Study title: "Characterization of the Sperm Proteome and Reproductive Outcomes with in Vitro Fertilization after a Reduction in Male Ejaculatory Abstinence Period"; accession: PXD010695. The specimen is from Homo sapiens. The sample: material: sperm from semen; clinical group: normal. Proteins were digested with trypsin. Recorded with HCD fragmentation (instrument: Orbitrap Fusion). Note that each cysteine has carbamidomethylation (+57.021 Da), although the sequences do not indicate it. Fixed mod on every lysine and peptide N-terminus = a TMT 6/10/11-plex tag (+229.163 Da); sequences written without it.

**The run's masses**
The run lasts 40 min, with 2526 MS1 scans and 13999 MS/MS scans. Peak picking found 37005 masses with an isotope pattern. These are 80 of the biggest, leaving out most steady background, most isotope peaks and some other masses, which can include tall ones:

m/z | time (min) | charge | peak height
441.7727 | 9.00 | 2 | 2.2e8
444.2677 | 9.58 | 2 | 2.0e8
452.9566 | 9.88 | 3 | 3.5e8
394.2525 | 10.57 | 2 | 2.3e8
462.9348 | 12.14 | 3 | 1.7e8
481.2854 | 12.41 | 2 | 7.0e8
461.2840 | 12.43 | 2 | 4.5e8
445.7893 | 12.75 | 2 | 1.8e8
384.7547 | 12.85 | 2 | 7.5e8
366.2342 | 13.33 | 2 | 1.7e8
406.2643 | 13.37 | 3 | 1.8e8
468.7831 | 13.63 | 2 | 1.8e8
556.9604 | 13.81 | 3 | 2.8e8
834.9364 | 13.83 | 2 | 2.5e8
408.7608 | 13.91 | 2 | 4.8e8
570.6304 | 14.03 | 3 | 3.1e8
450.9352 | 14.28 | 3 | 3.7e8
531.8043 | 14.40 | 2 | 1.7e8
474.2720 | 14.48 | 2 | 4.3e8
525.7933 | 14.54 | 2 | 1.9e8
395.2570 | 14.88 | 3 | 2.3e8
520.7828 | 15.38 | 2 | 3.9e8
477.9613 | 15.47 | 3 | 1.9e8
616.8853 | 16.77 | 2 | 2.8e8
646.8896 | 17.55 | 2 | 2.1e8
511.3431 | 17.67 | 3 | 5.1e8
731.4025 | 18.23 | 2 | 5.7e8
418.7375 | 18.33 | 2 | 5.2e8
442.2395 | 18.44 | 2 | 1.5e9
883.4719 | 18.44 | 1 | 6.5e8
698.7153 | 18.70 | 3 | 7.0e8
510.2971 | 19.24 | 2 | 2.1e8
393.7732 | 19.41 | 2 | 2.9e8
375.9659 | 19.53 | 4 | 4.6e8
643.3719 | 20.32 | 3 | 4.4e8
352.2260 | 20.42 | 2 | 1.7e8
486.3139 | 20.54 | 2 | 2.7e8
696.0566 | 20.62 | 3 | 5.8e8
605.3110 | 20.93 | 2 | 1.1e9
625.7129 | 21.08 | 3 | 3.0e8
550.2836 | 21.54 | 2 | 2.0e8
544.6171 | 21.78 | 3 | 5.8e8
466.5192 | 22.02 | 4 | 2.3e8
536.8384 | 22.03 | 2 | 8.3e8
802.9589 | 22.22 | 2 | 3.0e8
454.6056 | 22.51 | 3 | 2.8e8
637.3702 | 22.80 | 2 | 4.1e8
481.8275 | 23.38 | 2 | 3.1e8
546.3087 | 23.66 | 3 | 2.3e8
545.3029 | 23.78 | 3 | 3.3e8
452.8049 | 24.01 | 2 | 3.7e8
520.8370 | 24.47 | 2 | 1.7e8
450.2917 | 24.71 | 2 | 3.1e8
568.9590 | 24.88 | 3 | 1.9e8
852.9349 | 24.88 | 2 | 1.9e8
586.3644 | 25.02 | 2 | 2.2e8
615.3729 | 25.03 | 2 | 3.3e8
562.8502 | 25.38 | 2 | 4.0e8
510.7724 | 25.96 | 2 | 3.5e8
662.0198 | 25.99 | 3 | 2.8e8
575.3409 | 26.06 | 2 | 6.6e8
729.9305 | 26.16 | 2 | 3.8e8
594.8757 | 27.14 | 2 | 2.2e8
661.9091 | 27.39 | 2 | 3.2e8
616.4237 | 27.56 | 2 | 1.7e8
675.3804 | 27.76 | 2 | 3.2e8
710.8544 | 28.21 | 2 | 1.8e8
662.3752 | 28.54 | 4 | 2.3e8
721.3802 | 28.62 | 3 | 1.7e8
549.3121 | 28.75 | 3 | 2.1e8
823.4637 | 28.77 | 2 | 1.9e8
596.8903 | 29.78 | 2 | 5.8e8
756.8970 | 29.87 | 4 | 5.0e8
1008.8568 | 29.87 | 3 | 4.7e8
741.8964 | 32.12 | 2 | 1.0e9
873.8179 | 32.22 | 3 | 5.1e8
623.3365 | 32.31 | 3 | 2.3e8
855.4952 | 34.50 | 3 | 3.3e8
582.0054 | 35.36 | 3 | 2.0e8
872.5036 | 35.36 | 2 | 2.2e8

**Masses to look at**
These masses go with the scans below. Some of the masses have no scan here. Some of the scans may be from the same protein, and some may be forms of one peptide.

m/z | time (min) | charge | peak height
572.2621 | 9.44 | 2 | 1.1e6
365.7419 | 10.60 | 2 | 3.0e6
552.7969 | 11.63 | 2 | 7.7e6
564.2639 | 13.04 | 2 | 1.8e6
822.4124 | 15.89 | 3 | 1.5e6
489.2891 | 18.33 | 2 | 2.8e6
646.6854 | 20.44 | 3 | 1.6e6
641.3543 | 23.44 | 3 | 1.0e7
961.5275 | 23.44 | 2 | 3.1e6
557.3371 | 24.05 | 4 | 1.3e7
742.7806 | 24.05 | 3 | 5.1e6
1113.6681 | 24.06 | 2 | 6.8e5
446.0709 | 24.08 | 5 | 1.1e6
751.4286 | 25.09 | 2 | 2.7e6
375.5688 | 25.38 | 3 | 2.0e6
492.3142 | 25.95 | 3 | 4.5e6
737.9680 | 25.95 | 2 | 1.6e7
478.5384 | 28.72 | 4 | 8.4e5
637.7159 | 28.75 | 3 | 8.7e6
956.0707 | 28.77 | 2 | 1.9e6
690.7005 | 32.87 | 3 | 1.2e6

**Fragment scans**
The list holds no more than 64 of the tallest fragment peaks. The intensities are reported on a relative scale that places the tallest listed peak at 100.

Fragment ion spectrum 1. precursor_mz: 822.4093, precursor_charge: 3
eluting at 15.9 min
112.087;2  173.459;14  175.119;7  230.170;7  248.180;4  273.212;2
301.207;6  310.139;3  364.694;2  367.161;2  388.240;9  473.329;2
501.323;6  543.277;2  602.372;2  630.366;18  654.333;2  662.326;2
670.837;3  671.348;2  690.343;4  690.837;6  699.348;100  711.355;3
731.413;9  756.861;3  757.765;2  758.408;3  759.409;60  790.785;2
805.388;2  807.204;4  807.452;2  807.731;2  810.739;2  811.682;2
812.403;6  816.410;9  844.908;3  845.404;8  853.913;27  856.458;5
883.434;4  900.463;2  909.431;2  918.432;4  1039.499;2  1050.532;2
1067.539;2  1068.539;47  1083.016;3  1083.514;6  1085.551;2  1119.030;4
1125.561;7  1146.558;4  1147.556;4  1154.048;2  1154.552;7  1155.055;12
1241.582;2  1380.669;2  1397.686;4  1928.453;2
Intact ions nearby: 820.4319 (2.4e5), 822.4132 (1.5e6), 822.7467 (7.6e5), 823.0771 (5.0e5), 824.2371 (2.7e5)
Ion assignments: 175.12 y1 +R, 364.69 y7++, 900.46 y9 +AT, 1085.55 y11 +GQ, 543.28 y11++, 670.84 y14++ +PSA, 1397.69 y15 +G, 699.35 y15++, 756.86 y16++ +D, 805.39 y17++ +P, 853.91 y18++ +P, 918.43 y19++ +E, 1039.50 y21++ +LE, 1083.02 y22++ +S, 301.21 b1 +A, 388.24 b2 +S, 501.32 b3 +L, 630.37 b4 +E, 759.41 b5 +E, 856.46 b6 +P, 1068.54 b8 +PD, 1125.56 b9 +G, 654.33 y6-NH3, 711.36 y7-NH3, 812.40 y8-NH3, 883.43 y9-NH3, 1067.54 y11-H2O, 662.33 y14-NH3++, 690.34 y15-H2O++, 690.84 y15-NH3++, 844.91 y18-H2O++, 845.40 y18-NH3++, 909.43 y19-H2O++, 1050.53 b8-H2O, 273.21 a1, 473.33 a3, 602.37 a4, 731.41 a5, 816.41 p-H2O+++, 310.14 PPD internal, 367.16 PPDG internal, 112.09 imm R-NH3, 230.17 whole tag, 1083.51 y22++ iso1
Candidate: ASLEEPPDGPSAGQATGPGEGRR
Estimated probability: 0.99

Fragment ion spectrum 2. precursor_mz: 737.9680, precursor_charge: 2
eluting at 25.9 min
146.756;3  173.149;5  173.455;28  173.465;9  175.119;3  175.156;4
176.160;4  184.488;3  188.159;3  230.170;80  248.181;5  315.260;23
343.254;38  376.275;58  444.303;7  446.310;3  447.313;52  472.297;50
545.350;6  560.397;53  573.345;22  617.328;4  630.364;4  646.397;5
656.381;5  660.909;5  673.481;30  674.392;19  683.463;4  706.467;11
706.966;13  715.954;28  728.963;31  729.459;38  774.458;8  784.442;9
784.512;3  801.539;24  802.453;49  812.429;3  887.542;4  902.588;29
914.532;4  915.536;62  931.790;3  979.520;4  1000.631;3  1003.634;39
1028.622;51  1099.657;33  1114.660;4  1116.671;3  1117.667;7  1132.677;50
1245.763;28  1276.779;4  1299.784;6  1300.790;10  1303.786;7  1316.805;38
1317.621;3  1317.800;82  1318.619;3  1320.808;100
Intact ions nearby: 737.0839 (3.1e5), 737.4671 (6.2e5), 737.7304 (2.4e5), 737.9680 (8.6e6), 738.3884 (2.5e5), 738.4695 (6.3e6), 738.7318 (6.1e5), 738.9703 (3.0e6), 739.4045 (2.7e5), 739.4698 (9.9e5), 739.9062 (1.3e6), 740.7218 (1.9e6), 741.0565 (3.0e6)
Ion assignments: 376.28 y1 +K, 447.31 y2 +A, 560.40 y3 +L, 673.48 y4 +L, 801.54 y5 +Q, 902.59 y6 +T, 1003.63 y7 +T, 1132.68 y8 +E, 343.25 b1 +L, 472.30 b2 +E, 573.35 b3 +T, 674.39 b4 +T, 802.45 b5 +Q, 915.54 b6 +L, 1028.62 b7 +L, 1099.66 b8 +A, 784.51 y5-NH3, 1114.66 y8-H2O, 656.38 b4-H2O, 784.44 b5-H2O, 315.26 a1, 444.30 a2, 545.35 a3, 646.40 a4, 774.46 a5, 887.54 a6, 1000.63 a7, 728.96 p-H2O++, 729.46 p-NH3++, 230.17 whole tag
Candidate: LETTQLLAK
Estimated probability: 0.99

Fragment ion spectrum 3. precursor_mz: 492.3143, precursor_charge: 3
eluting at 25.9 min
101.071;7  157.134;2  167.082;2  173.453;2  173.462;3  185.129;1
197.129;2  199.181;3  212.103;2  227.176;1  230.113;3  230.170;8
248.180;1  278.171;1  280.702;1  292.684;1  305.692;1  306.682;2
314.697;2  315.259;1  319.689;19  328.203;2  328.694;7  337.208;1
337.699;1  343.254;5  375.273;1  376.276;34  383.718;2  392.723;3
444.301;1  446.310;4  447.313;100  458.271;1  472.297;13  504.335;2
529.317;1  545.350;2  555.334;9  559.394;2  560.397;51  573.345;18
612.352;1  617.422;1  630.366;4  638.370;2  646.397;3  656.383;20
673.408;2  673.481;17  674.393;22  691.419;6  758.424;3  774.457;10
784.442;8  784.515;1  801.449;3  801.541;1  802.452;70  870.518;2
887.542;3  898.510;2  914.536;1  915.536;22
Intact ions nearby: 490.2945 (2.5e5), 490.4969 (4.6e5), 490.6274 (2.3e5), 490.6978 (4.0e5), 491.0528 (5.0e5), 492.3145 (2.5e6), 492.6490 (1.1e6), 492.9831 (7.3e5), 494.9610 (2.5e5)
Same neutral mass as scan 2, at another charge and at about the same time. Recurring here: that scan's b4, b5, b6, y1, y2, y3, y4 and y5.
Ion assignments: 376.28 y1 +K, 447.31 y2 +A, 560.40 y3 +L, 280.70 y3++, 673.48 y4 +L, 801.54 y5 +Q, 343.25 b1 +L, 472.30 b2 +E, 573.35 b3 +T, 674.39 b4 +T, 802.45 b5 +Q, 915.54 b6 +L, 784.52 y5-NH3, 555.33 b3-H2O, 656.38 b4-H2O, 784.44 b5-H2O, 898.51 b6-NH3, 315.26 a1, 444.30 a2, 545.35 a3, 646.40 a4, 774.46 a5, 887.54 a6, 157.13 LA-CO internal, 185.13 LA internal, 199.18 LL-CO internal, 212.10 TQ-H2O internal, 227.18 LL internal, 230.11 TQ internal, 101.07 imm Q, 230.17 whole tag
Candidate: LETTQLLAK
Estimated probability: 0.99

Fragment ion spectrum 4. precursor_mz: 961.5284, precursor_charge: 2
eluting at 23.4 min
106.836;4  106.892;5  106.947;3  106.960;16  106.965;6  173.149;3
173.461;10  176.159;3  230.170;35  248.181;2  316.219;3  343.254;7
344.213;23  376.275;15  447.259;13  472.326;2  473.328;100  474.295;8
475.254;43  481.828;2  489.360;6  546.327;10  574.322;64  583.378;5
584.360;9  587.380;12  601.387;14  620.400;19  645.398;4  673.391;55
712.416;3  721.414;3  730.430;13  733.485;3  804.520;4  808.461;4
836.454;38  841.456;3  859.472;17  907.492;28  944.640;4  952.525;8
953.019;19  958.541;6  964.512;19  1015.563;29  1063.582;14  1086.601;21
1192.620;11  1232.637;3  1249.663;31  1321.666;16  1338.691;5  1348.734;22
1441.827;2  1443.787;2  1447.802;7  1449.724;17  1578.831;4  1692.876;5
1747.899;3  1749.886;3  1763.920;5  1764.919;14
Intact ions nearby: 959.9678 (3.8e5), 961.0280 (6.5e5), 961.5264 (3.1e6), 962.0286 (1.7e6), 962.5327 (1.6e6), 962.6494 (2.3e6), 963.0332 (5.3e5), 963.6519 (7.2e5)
Ion assignments: 376.28 y1 +K, 473.33 y2 +P, 601.39 y3 +Q, 730.43 y4 +E, 859.47 y5 +E, 958.54 y6 +V, 1015.56 y7 +G, 1086.60 y8 +A, 1249.66 y9 +Y, 1348.73 y10 +V, 1447.80 y11 +V, 1578.83 y12 +M, 344.21 b1 +N, 475.25 b2 +M, 574.32 b3 +V, 673.39 b4 +V, 836.45 b5 +Y, 907.49 b6 +A, 964.51 b7 +G, 1063.58 b8 +V, 1192.62 b9 +E, 1321.67 b10 +E, 1449.72 b11 +Q, 583.38 y3-H2O, 584.36 y3-NH3, 712.42 y4-H2O, 841.46 y5-H2O, 1232.64 y9-NH3, 316.22 a1, 447.26 a2, 546.33 a3, 645.40 a4, 808.46 a5, 952.53 p-H2O++, 953.02 p-NH3++, 230.17 whole tag
Candidate: NMVVYAGVEEQPK
Estimated probability: 0.99

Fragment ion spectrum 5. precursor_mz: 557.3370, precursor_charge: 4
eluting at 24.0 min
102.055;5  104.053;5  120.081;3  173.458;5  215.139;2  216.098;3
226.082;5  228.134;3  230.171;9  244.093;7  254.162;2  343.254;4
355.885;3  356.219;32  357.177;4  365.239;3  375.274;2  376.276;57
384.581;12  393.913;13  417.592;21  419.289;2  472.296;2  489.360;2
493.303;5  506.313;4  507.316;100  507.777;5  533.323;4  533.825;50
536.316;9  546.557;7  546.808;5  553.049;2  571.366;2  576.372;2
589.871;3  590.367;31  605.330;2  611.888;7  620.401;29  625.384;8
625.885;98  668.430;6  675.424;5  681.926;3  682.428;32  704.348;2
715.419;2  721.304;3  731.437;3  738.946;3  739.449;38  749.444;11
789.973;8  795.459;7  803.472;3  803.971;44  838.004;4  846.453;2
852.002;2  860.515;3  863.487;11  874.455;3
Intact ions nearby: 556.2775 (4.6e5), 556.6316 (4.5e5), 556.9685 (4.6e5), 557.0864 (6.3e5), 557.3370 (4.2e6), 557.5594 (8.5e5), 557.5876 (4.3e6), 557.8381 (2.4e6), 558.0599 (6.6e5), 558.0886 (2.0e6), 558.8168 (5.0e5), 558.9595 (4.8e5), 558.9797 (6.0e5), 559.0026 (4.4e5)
Ion assignments: 376.28 y1 +K, 507.32 y2 +M, 254.16 y2++, 620.40 y3 +L, 749.44 y4 +E, 863.49 y5 +N, 343.25 b1 +L, 419.29 b3++ +HK, 533.83 b5++ +ND, 356.22 b5+++, 590.37 b6++ +I, 393.91 b6+++, 625.89 b7++ +A, 417.59 b7+++, 682.43 b8++ +I, 739.45 b9++ +N, 493.30 b9+++, 803.97 b10++ +E, 536.32 b10+++, 860.52 b11++ +L, 731.44 y4-H2O, 846.45 y5-NH3, 795.46 b10-NH3++, 852.00 b11-NH3++, 216.10 NE-CO internal, 226.08 NE-H2O internal, 228.13 IN internal, 244.09 NE internal, 357.18 INE internal, 102.06 imm E, 104.05 imm M, 230.17 whole tag
Candidate: LHKNDIAINELMK
Estimated probability: 0.99

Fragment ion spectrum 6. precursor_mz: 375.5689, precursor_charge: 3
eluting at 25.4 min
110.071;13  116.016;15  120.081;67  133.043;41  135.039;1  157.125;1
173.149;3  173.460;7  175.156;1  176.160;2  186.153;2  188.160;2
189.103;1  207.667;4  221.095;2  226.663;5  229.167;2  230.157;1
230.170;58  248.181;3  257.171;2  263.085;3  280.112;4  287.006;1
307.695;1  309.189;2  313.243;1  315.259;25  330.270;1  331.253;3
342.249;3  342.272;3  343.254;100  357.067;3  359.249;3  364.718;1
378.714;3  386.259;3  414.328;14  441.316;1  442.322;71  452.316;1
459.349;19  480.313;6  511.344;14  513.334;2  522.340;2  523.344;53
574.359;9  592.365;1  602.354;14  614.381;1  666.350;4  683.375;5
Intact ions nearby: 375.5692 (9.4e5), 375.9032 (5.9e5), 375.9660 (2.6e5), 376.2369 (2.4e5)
Ion assignments: none made
Candidate: no peptide assigned

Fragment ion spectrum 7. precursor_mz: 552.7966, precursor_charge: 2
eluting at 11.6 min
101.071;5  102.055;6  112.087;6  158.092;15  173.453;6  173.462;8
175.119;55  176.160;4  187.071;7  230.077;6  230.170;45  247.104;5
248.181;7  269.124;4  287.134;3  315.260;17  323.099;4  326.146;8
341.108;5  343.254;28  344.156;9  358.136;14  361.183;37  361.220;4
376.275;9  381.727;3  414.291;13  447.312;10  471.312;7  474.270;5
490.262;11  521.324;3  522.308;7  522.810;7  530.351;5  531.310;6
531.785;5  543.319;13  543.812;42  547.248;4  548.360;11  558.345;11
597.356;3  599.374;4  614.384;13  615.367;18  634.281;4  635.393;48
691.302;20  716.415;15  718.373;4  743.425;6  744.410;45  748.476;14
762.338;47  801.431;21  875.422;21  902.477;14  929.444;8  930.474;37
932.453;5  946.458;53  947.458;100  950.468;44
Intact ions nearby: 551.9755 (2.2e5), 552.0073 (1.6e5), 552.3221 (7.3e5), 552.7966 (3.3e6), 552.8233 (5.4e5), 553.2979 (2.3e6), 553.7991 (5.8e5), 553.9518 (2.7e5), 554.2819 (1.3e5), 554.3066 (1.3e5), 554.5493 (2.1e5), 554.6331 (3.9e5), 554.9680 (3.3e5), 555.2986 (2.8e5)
Ion assignments: 175.12 y1 +R, 361.18 y3 +GE, 547.25 y5 +GE, 634.28 y6 +S, 691.30 y7 +G, 762.34 y8 +A, 343.25 b1 +L, 414.29 b2 +A, 471.31 b3 +G, 558.35 b4 +S, 615.37 b5 +G, 744.41 b6 +E, 801.43 b7 +G, 930.47 b8 +E, 158.09 y1-NH3, 287.13 y2-NH3, 344.16 y3-NH3, 597.36 b5-H2O, 315.26 a1, 530.35 a4, 716.42 a6, 902.48 a8, 102.06 imm E, 112.09 imm R-NH3, 230.17 whole tag
Candidate: LAGSGEGER
Estimated probability: 0.99
Further peaks fit a co-eluting peptide: RLDEVSR/2 at m/z 552.32, with 361.22 y3, 490.26 y4, 614.38 b3, 718.37 y6, 743.43 b4

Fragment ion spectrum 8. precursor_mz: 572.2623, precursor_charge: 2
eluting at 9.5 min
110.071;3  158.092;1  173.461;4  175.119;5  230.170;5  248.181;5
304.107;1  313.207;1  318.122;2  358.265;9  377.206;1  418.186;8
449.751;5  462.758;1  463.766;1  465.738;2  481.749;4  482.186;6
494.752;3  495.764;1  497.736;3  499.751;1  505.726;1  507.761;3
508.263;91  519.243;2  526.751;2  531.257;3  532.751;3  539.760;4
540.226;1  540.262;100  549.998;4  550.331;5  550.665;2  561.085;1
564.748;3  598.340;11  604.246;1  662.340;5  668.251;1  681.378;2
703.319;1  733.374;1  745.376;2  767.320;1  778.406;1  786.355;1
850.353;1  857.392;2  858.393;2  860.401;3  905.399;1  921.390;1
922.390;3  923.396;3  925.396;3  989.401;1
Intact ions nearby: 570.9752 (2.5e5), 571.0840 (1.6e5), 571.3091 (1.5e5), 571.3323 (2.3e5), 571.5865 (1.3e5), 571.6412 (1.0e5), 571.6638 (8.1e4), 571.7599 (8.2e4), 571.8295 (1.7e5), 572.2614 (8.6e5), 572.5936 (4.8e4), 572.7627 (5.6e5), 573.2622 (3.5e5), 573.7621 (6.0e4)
Ion assignments: 175.12 y1 +R, 482.19 y3 +M(ox)C, 668.25 y5 +AD, 767.32 y6 +V, 377.21 b1 +M(ox), 662.34 b4 +VAD, 158.09 y1-NH3, 318.12 y2-NH3, 418.19 y3-CH4SO, 703.32 y6-CH4SO, 598.34 b4-CH4SO, 745.38 b5-CH4SO, 540.26 p-CH4SO++, 230.17 whole tag
Candidate: M(ox)VADM(ox)CR
Estimated probability: 0.90

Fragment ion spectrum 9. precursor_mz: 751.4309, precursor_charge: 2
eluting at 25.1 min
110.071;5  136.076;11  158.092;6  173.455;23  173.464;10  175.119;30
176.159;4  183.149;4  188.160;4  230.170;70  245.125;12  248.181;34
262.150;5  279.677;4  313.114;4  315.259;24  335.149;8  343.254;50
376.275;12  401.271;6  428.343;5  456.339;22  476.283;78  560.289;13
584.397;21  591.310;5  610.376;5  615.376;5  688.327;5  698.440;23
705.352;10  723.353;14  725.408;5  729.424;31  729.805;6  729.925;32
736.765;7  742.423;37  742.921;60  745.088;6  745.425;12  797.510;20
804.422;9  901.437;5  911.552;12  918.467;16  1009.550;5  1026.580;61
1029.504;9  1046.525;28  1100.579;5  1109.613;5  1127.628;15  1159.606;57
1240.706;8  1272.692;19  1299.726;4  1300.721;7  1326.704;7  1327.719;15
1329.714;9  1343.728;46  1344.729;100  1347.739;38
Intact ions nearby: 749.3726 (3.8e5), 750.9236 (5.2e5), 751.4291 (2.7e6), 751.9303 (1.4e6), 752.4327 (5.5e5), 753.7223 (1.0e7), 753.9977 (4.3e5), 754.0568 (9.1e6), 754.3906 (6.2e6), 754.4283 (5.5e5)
Ion assignments: 175.12 y1 +R, 262.15 y2 +S, 476.28 y4 +TL, 591.31 y5 +D, 705.35 y6 +N, 804.42 y7 +V, 918.47 y8 +N, 1046.53 y9 +Q, 1159.61 y10 +L, 343.25 b1 +L, 456.34 b2 +L, 584.40 b3 +Q, 698.44 b4 +N, 797.51 b5 +V, 911.55 b6 +N, 1026.58 b7 +D, 1127.63 b8 +T, 1240.71 b9 +L, 158.09 y1-NH3, 245.13 y2-NH3, 688.33 y6-NH3, 901.44 y8-NH3, 1029.50 y9-NH3, 1009.55 b7-NH3, 1109.61 b8-H2O, 315.26 a1, 428.34 a2, 742.42 p-H2O++, 742.92 p-NH3++, 230.17 whole tag
Candidate: LLQNVNDTLSR
Estimated probability: 0.99

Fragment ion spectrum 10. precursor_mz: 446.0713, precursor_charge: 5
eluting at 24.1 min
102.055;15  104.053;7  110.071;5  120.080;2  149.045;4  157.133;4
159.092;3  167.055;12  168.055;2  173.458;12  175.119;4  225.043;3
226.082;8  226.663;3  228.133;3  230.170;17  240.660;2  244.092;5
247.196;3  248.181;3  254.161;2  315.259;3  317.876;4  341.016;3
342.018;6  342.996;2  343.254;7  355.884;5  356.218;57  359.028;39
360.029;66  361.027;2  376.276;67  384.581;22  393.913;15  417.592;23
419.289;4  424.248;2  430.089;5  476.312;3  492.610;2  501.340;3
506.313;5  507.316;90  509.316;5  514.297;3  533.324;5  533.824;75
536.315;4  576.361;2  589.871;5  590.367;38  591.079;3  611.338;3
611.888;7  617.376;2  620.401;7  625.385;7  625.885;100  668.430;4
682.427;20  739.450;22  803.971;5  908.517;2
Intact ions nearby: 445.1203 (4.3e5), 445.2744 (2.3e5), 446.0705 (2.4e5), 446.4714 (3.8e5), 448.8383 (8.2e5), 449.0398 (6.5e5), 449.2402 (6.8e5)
The same neutral mass as scan 5, at another charge and at about the same time. Recurring here: that scan's b8++, b9++, b10++, b10+++, y1, y2, y2++ and y3.
Ion assignments: 376.28 y1 +K, 507.32 y2 +M, 254.16 y2++, 620.40 y3 +L, 343.25 b1 +L, 240.66 b2++ +H, 419.29 b3++ +K, 476.31 b4++ +N, 317.88 b4+++, 533.82 b5++ +D, 356.22 b5+++, 590.37 b6++ +I, 393.91 b6+++, 625.89 b7++ +A, 417.59 b7+++, 682.43 b8++ +I, 739.45 b9++ +N, 803.97 b10++ +E, 536.32 b10+++, 617.38 b7-NH3++, 315.26 a1, 226.08 NE-H2O internal, 228.13 IN internal, 244.09 NE internal, 102.06 imm E, 104.05 imm M, 110.07 imm H, 230.17 whole tag
Candidate: LHKNDIAINELMK
Estimated probability: 0.99

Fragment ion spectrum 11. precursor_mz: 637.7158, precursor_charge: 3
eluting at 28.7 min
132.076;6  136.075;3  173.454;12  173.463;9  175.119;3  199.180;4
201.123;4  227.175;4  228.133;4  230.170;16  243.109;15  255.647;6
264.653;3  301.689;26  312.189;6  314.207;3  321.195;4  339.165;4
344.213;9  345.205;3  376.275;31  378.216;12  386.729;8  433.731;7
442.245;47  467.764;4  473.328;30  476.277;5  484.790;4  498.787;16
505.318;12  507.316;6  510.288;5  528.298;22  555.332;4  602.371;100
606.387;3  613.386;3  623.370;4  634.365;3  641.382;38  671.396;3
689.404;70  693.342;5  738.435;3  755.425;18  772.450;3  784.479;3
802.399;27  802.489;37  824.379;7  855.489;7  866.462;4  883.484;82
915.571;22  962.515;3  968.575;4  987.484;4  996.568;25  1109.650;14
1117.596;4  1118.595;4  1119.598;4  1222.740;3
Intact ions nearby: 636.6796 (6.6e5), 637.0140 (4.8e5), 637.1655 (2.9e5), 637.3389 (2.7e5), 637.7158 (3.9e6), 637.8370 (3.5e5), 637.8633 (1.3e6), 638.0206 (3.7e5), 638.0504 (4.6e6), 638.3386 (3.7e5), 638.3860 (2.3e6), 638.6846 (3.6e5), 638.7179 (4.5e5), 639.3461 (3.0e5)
Ion assignments: 376.28 y1 +K, 505.32 y2 +E, 602.37 y3 +P, 301.69 y3++, 689.40 y4 +S, 345.21 y4++, 802.49 y5 +L, 915.57 y6 +L, 344.21 b1 +N, 528.30 b3 +PS, 641.38 b4 +I, 755.43 b5 +N, 883.48 b6 +Q, 996.57 b7 +I, 1109.65 b8 +L, 1222.74 b9 +L, 671.40 y4-H2O, 510.29 b3-H2O, 623.37 b4-H2O, 866.46 b6-NH3, 613.39 a4, 855.49 a6, 968.58 a7, 199.18 IL-CO internal, 201.12 SI internal, 227.18 IL internal, 228.13 IN internal, 243.11 NQ internal, 314.21 LLS internal, 230.17 whole tag
Candidate: NPSINQILLSPEK
Estimated probability: 0.99

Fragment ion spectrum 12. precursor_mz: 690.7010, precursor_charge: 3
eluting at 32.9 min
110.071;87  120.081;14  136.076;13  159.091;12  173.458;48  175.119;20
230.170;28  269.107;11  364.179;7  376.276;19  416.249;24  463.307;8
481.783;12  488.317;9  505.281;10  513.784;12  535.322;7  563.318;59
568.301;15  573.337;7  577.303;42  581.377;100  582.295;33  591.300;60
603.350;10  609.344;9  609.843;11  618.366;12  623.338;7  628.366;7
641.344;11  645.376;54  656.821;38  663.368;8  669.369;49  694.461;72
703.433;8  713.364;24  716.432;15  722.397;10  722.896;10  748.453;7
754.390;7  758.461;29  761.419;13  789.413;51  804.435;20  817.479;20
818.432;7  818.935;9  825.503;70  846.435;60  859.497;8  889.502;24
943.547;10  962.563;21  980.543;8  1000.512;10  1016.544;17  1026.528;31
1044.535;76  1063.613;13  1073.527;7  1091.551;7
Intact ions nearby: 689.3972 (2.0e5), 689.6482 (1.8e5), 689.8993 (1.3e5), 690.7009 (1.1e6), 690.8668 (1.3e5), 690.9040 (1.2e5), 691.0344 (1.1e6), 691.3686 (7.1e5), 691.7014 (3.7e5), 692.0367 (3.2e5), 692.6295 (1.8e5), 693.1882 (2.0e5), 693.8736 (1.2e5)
Ion assignments: 175.12 y1 +R, 645.38 y5, 758.46 y6 +L, 889.50 y7 +M, 513.78 y8++ +H, 641.34 y11++ +GPT, 754.39 y13++ +PE, 416.25 b1 +W, 563.32 b2 +F, 789.41 b4 +PE, 846.44 b5 +G, 1044.54 b7 +PT, 591.30 b8++ +H, 656.82 b9++ +M, 713.36 b10++ +L, 818.43 b12++ +PL, 581.38 y5-CH4SO, 694.46 y6-CH4SO, 825.50 y7-CH4SO, 962.56 y8-CH4SO, 481.78 y8-CH4SO++, 1063.61 y9-CH4SO, 609.34 y11-CH4SO++, 722.40 y13-CH4SO++, 1026.53 b7-H2O, 582.30 b8-H2O++, 535.32 a2, 761.42 a4, 1016.54 a7, 669.37 p-CH4SO+++, 269.11 HM internal, 110.07 imm H, 120.08 imm F, 159.09 imm W, 230.17 whole tag, 609.84 y11-CH4SO++ iso1, 722.90 y13-CH4SO++ iso1, 818.94 b12++ iso1
Candidate: WFPEGPTHMLPLLM(ox)R
Estimated probability: 0.99

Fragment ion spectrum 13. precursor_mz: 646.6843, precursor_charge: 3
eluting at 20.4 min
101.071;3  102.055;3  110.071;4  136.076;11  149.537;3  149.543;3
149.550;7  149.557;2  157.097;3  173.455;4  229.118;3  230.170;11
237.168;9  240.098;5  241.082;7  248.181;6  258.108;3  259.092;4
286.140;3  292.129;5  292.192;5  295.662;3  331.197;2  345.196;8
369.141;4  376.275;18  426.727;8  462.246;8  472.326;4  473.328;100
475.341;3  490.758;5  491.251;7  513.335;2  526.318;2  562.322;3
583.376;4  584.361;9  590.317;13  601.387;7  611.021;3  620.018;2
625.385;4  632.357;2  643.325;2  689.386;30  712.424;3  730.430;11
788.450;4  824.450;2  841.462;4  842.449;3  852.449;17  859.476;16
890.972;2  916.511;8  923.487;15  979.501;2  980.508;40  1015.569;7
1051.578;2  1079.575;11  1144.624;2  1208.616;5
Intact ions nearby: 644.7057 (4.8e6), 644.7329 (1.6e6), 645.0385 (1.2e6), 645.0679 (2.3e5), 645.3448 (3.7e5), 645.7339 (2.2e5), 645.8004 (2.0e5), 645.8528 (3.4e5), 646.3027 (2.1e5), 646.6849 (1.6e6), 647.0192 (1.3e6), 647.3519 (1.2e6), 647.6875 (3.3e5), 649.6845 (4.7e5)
Compared with scan 4, this peptide measures about 15.99 Da heavier. Shared peaks include scan 4's y1, y2, y3, y4, y5 and y7. Moved by the same mass: scan 4's b2 to 491.25, b3 to 590.32, b4 to 689.39, b5 to 852.45, b6 to 923.49.
Ion assignments: 376.28 y1 +K, 473.33 y2 +P, 237.17 y2++, 601.39 y3 +Q, 730.43 y4 +E, 859.48 y5 +E, 1015.57 y7 +GV, 491.25 b2 +NM(ox), 590.32 b3 +V, 689.39 b4 +V, 852.45 b5 +Y, 923.49 b6 +A, 980.51 b7 +G, 1079.58 b8 +V, 1208.62 b9 +E, 583.38 y3-H2O, 584.36 y3-NH3, 712.42 y4-H2O, 841.46 y5-H2O, 842.45 y5-NH3, 526.32 b3-CH4SO, 625.39 b4-CH4SO, 788.45 b5-CH4SO, 916.51 b7-CH4SO, 1144.62 b9-CH4SO, 562.32 a3, 824.45 a5, 1051.58 a8, 157.10 GV internal, 229.12 VE internal, 240.10 EQ-H2O internal, 241.08 EE-H2O internal, 258.11 EQ internal, 259.09 EE internal, 286.14 GVE internal, 292.13 YAG internal, 101.07 imm Q, 102.06 imm E, 136.08 imm Y, 230.17 whole tag
Candidate: NM(ox)VVYAGVEEQPK
Estimated probability: 0.99

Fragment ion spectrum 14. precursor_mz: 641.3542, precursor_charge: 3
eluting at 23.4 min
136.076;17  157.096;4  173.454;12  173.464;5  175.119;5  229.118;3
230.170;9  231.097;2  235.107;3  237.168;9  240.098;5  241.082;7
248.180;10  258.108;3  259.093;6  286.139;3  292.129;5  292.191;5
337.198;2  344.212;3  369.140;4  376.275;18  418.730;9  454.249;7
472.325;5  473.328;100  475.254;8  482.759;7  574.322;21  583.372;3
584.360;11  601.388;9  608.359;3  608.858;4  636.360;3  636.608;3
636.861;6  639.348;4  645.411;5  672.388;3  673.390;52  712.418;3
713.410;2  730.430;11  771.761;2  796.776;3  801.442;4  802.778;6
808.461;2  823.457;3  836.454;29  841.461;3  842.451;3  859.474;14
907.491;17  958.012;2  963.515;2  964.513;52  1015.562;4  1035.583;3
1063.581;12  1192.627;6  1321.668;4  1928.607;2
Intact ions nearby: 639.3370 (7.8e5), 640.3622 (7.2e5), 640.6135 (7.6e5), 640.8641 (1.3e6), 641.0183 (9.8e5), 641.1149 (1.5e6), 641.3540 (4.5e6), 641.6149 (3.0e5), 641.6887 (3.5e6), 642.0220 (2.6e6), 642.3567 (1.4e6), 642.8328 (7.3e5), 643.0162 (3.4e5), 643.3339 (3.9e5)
Same neutral mass as scan 4, in a different charge state and at about the same time. The peaks in common include that scan's b9, b10, y1, y2, y3, y4, y5 and y7.
Ion assignments: 376.28 y1 +K, 473.33 y2 +P, 237.17 y2++, 601.39 y3 +Q, 730.43 y4 +E, 859.47 y5 +E, 1015.56 y7 +GV, 344.21 b1 +N, 475.25 b2 +M, 574.32 b3 +V, 673.39 b4 +V, 836.45 b5 +Y, 907.49 b6 +A, 964.51 b7 +G, 1063.58 b8 +V, 1192.63 b9 +E, 1321.67 b10 +E, 584.36 y3-NH3, 712.42 y4-H2O, 713.41 y4-NH3, 841.46 y5-H2O, 842.45 y5-NH3, 808.46 a5, 1035.58 a8, 157.10 GV internal, 229.12 VE internal, 231.10 EE-CO internal, 235.11 YA internal, 240.10 EQ-H2O internal, 241.08 EE-H2O internal, 258.11 EQ internal, 259.09 EE internal, 286.14 GVE internal, 292.13 YAG internal, 136.08 imm Y, 230.17 whole tag
Candidate: NMVVYAGVEEQPK
Estimated probability: 0.99

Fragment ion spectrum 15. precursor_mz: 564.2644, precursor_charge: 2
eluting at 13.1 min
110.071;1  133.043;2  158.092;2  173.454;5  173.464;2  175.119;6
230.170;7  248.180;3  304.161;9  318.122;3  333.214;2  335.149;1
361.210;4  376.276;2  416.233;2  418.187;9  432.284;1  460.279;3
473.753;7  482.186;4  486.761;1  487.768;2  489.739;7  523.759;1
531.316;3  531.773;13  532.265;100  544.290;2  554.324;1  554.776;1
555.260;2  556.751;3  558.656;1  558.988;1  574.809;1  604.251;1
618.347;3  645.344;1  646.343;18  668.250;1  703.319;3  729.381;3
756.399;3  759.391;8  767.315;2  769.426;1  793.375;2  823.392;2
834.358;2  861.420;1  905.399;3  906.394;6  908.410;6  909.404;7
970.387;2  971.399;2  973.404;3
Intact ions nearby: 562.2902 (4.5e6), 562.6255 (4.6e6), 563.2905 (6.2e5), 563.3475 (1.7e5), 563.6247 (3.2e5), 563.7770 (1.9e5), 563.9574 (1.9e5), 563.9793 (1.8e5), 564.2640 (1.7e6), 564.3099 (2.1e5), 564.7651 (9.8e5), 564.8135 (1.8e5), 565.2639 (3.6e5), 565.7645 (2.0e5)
Compared with scan 8, the neutral mass is about 16.00 Da lighter. The peaks in common include that scan's y1, y3, y5 and y6. Shifted by that mass: scan 8's b1 to 361.21, b4 to 646.34.
Ion assignments: 175.12 y1 +R, 335.15 y2 +C, 482.19 y3 +M(ox), 668.25 y5 +AD, 767.32 y6 +V, 361.21 b1 +M, 460.28 b2 +V, 531.32 b3 +A, 646.34 b4 +D, 793.38 b5 +M(ox), 158.09 y1-NH3, 318.12 y2-NH3, 418.19 y3-CH4SO, 604.25 y5-CH4SO, 703.32 y6-CH4SO, 729.38 b5-CH4SO, 333.21 a1, 432.28 a2, 618.35 a4, 532.27 p-CH4SO++, 555.26 p-H2O++, 133.04 imm C(cam), 230.17 whole tag
Candidate: MVADM(ox)CR
Estimated probability: 0.99

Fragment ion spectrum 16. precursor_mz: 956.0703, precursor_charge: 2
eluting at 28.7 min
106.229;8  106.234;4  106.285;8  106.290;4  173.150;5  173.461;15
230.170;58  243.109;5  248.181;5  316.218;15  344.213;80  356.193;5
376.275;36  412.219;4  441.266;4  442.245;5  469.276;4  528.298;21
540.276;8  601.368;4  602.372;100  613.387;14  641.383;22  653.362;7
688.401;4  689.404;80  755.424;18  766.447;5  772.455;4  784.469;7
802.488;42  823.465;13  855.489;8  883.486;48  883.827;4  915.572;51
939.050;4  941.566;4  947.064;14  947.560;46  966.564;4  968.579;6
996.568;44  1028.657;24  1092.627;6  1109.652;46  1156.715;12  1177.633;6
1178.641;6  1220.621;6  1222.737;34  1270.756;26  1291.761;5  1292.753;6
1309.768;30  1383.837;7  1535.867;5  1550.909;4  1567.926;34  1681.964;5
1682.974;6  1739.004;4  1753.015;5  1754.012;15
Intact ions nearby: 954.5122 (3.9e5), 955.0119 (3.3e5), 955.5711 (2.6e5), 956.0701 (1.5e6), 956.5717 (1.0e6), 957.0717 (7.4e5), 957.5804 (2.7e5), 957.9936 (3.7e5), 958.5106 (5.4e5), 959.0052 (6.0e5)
The same neutral mass as scan 11, in a different charge state and at about the same time. The peaks in common include that scan's b7, b8, b9, y1, y3, y4, y5 and y6.
Ion assignments: 376.28 y1 +K, 602.37 y3 +PE, 689.40 y4 +S, 802.49 y5 +L, 915.57 y6 +L, 1028.66 y7 +I, 1156.72 y8 +Q, 1270.76 y9 +N, 1383.84 y10 +I, 1567.93 y12 +PS, 784.47 y12++, 344.21 b1 +N, 441.27 b2 +P, 528.30 b3 +S, 641.38 b4 +I, 755.42 b5 +N, 883.49 b6 +Q, 996.57 b7 +I, 1109.65 b8 +L, 1222.74 b9 +L, 1309.77 b10 +S, 1535.87 b12 +PE, 1550.91 y12-NH3, 1092.63 b8-NH3, 1291.76 b10-H2O, 1292.75 b10-NH3, 316.22 a1, 613.39 a4, 855.49 a6, 968.58 a7, 947.06 p-H2O++, 947.56 p-NH3++, 243.11 NQ internal, 356.19 INQ internal, 412.22 PSIN internal, 469.28 INQI internal, 540.28 PSINQ internal, 653.36 PSINQI internal, 230.17 whole tag
Candidate: NPSINQILLSPEK
Estimated probability: 0.99

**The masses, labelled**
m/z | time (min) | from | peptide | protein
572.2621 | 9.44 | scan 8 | M(ox)VADM(ox)CR | PSME4
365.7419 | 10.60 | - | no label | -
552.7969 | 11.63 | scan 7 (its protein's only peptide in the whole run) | LAGSGEGER | PGGT1B (rests on one peptide)
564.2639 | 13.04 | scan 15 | MVADM(ox)CR | PSME4
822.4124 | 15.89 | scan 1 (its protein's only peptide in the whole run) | ASLEEPPDGPSAGQATGPGEGRR | PTDSS2 (rests on one peptide)
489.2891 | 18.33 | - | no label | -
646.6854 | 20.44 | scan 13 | NM(ox)VVYAGVEEQPK | PSME4
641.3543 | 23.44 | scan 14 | NMVVYAGVEEQPK | PSME4
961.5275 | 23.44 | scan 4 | NMVVYAGVEEQPK | PSME4
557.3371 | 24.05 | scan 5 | LHKNDIAINELMK | PSMD7
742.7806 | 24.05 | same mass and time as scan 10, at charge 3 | LHKNDIAINELMK | PSMD7
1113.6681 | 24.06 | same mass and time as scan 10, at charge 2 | LHKNDIAINELMK | PSMD7
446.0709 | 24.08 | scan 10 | LHKNDIAINELMK | PSMD7
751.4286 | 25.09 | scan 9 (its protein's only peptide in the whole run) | LLQNVNDTLSR | TRIM38 (rests on one peptide)
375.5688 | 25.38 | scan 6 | no label | -
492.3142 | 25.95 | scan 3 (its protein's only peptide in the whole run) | LETTQLLAK | SDR39U1 (rests on one peptide)
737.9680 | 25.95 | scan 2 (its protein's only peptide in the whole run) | LETTQLLAK | SDR39U1 (rests on one peptide)
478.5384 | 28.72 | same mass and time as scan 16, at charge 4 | NPSINQILLSPEK | PSME4
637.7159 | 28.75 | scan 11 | NPSINQILLSPEK | PSME4
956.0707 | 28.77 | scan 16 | NPSINQILLSPEK | PSME4
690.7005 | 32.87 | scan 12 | WFPEGPTHMLPLLM(ox)R | PSME4

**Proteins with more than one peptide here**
- Scans 4, 8, 11, 12, 13, 14, 15 and 16: 4 peptides of Proteasome activator complex subunit 4 (PSME4, Q14997). These scans cover residues 473-487, 626-632, 1112-1124 and 1282-1294 of its 1843 residues.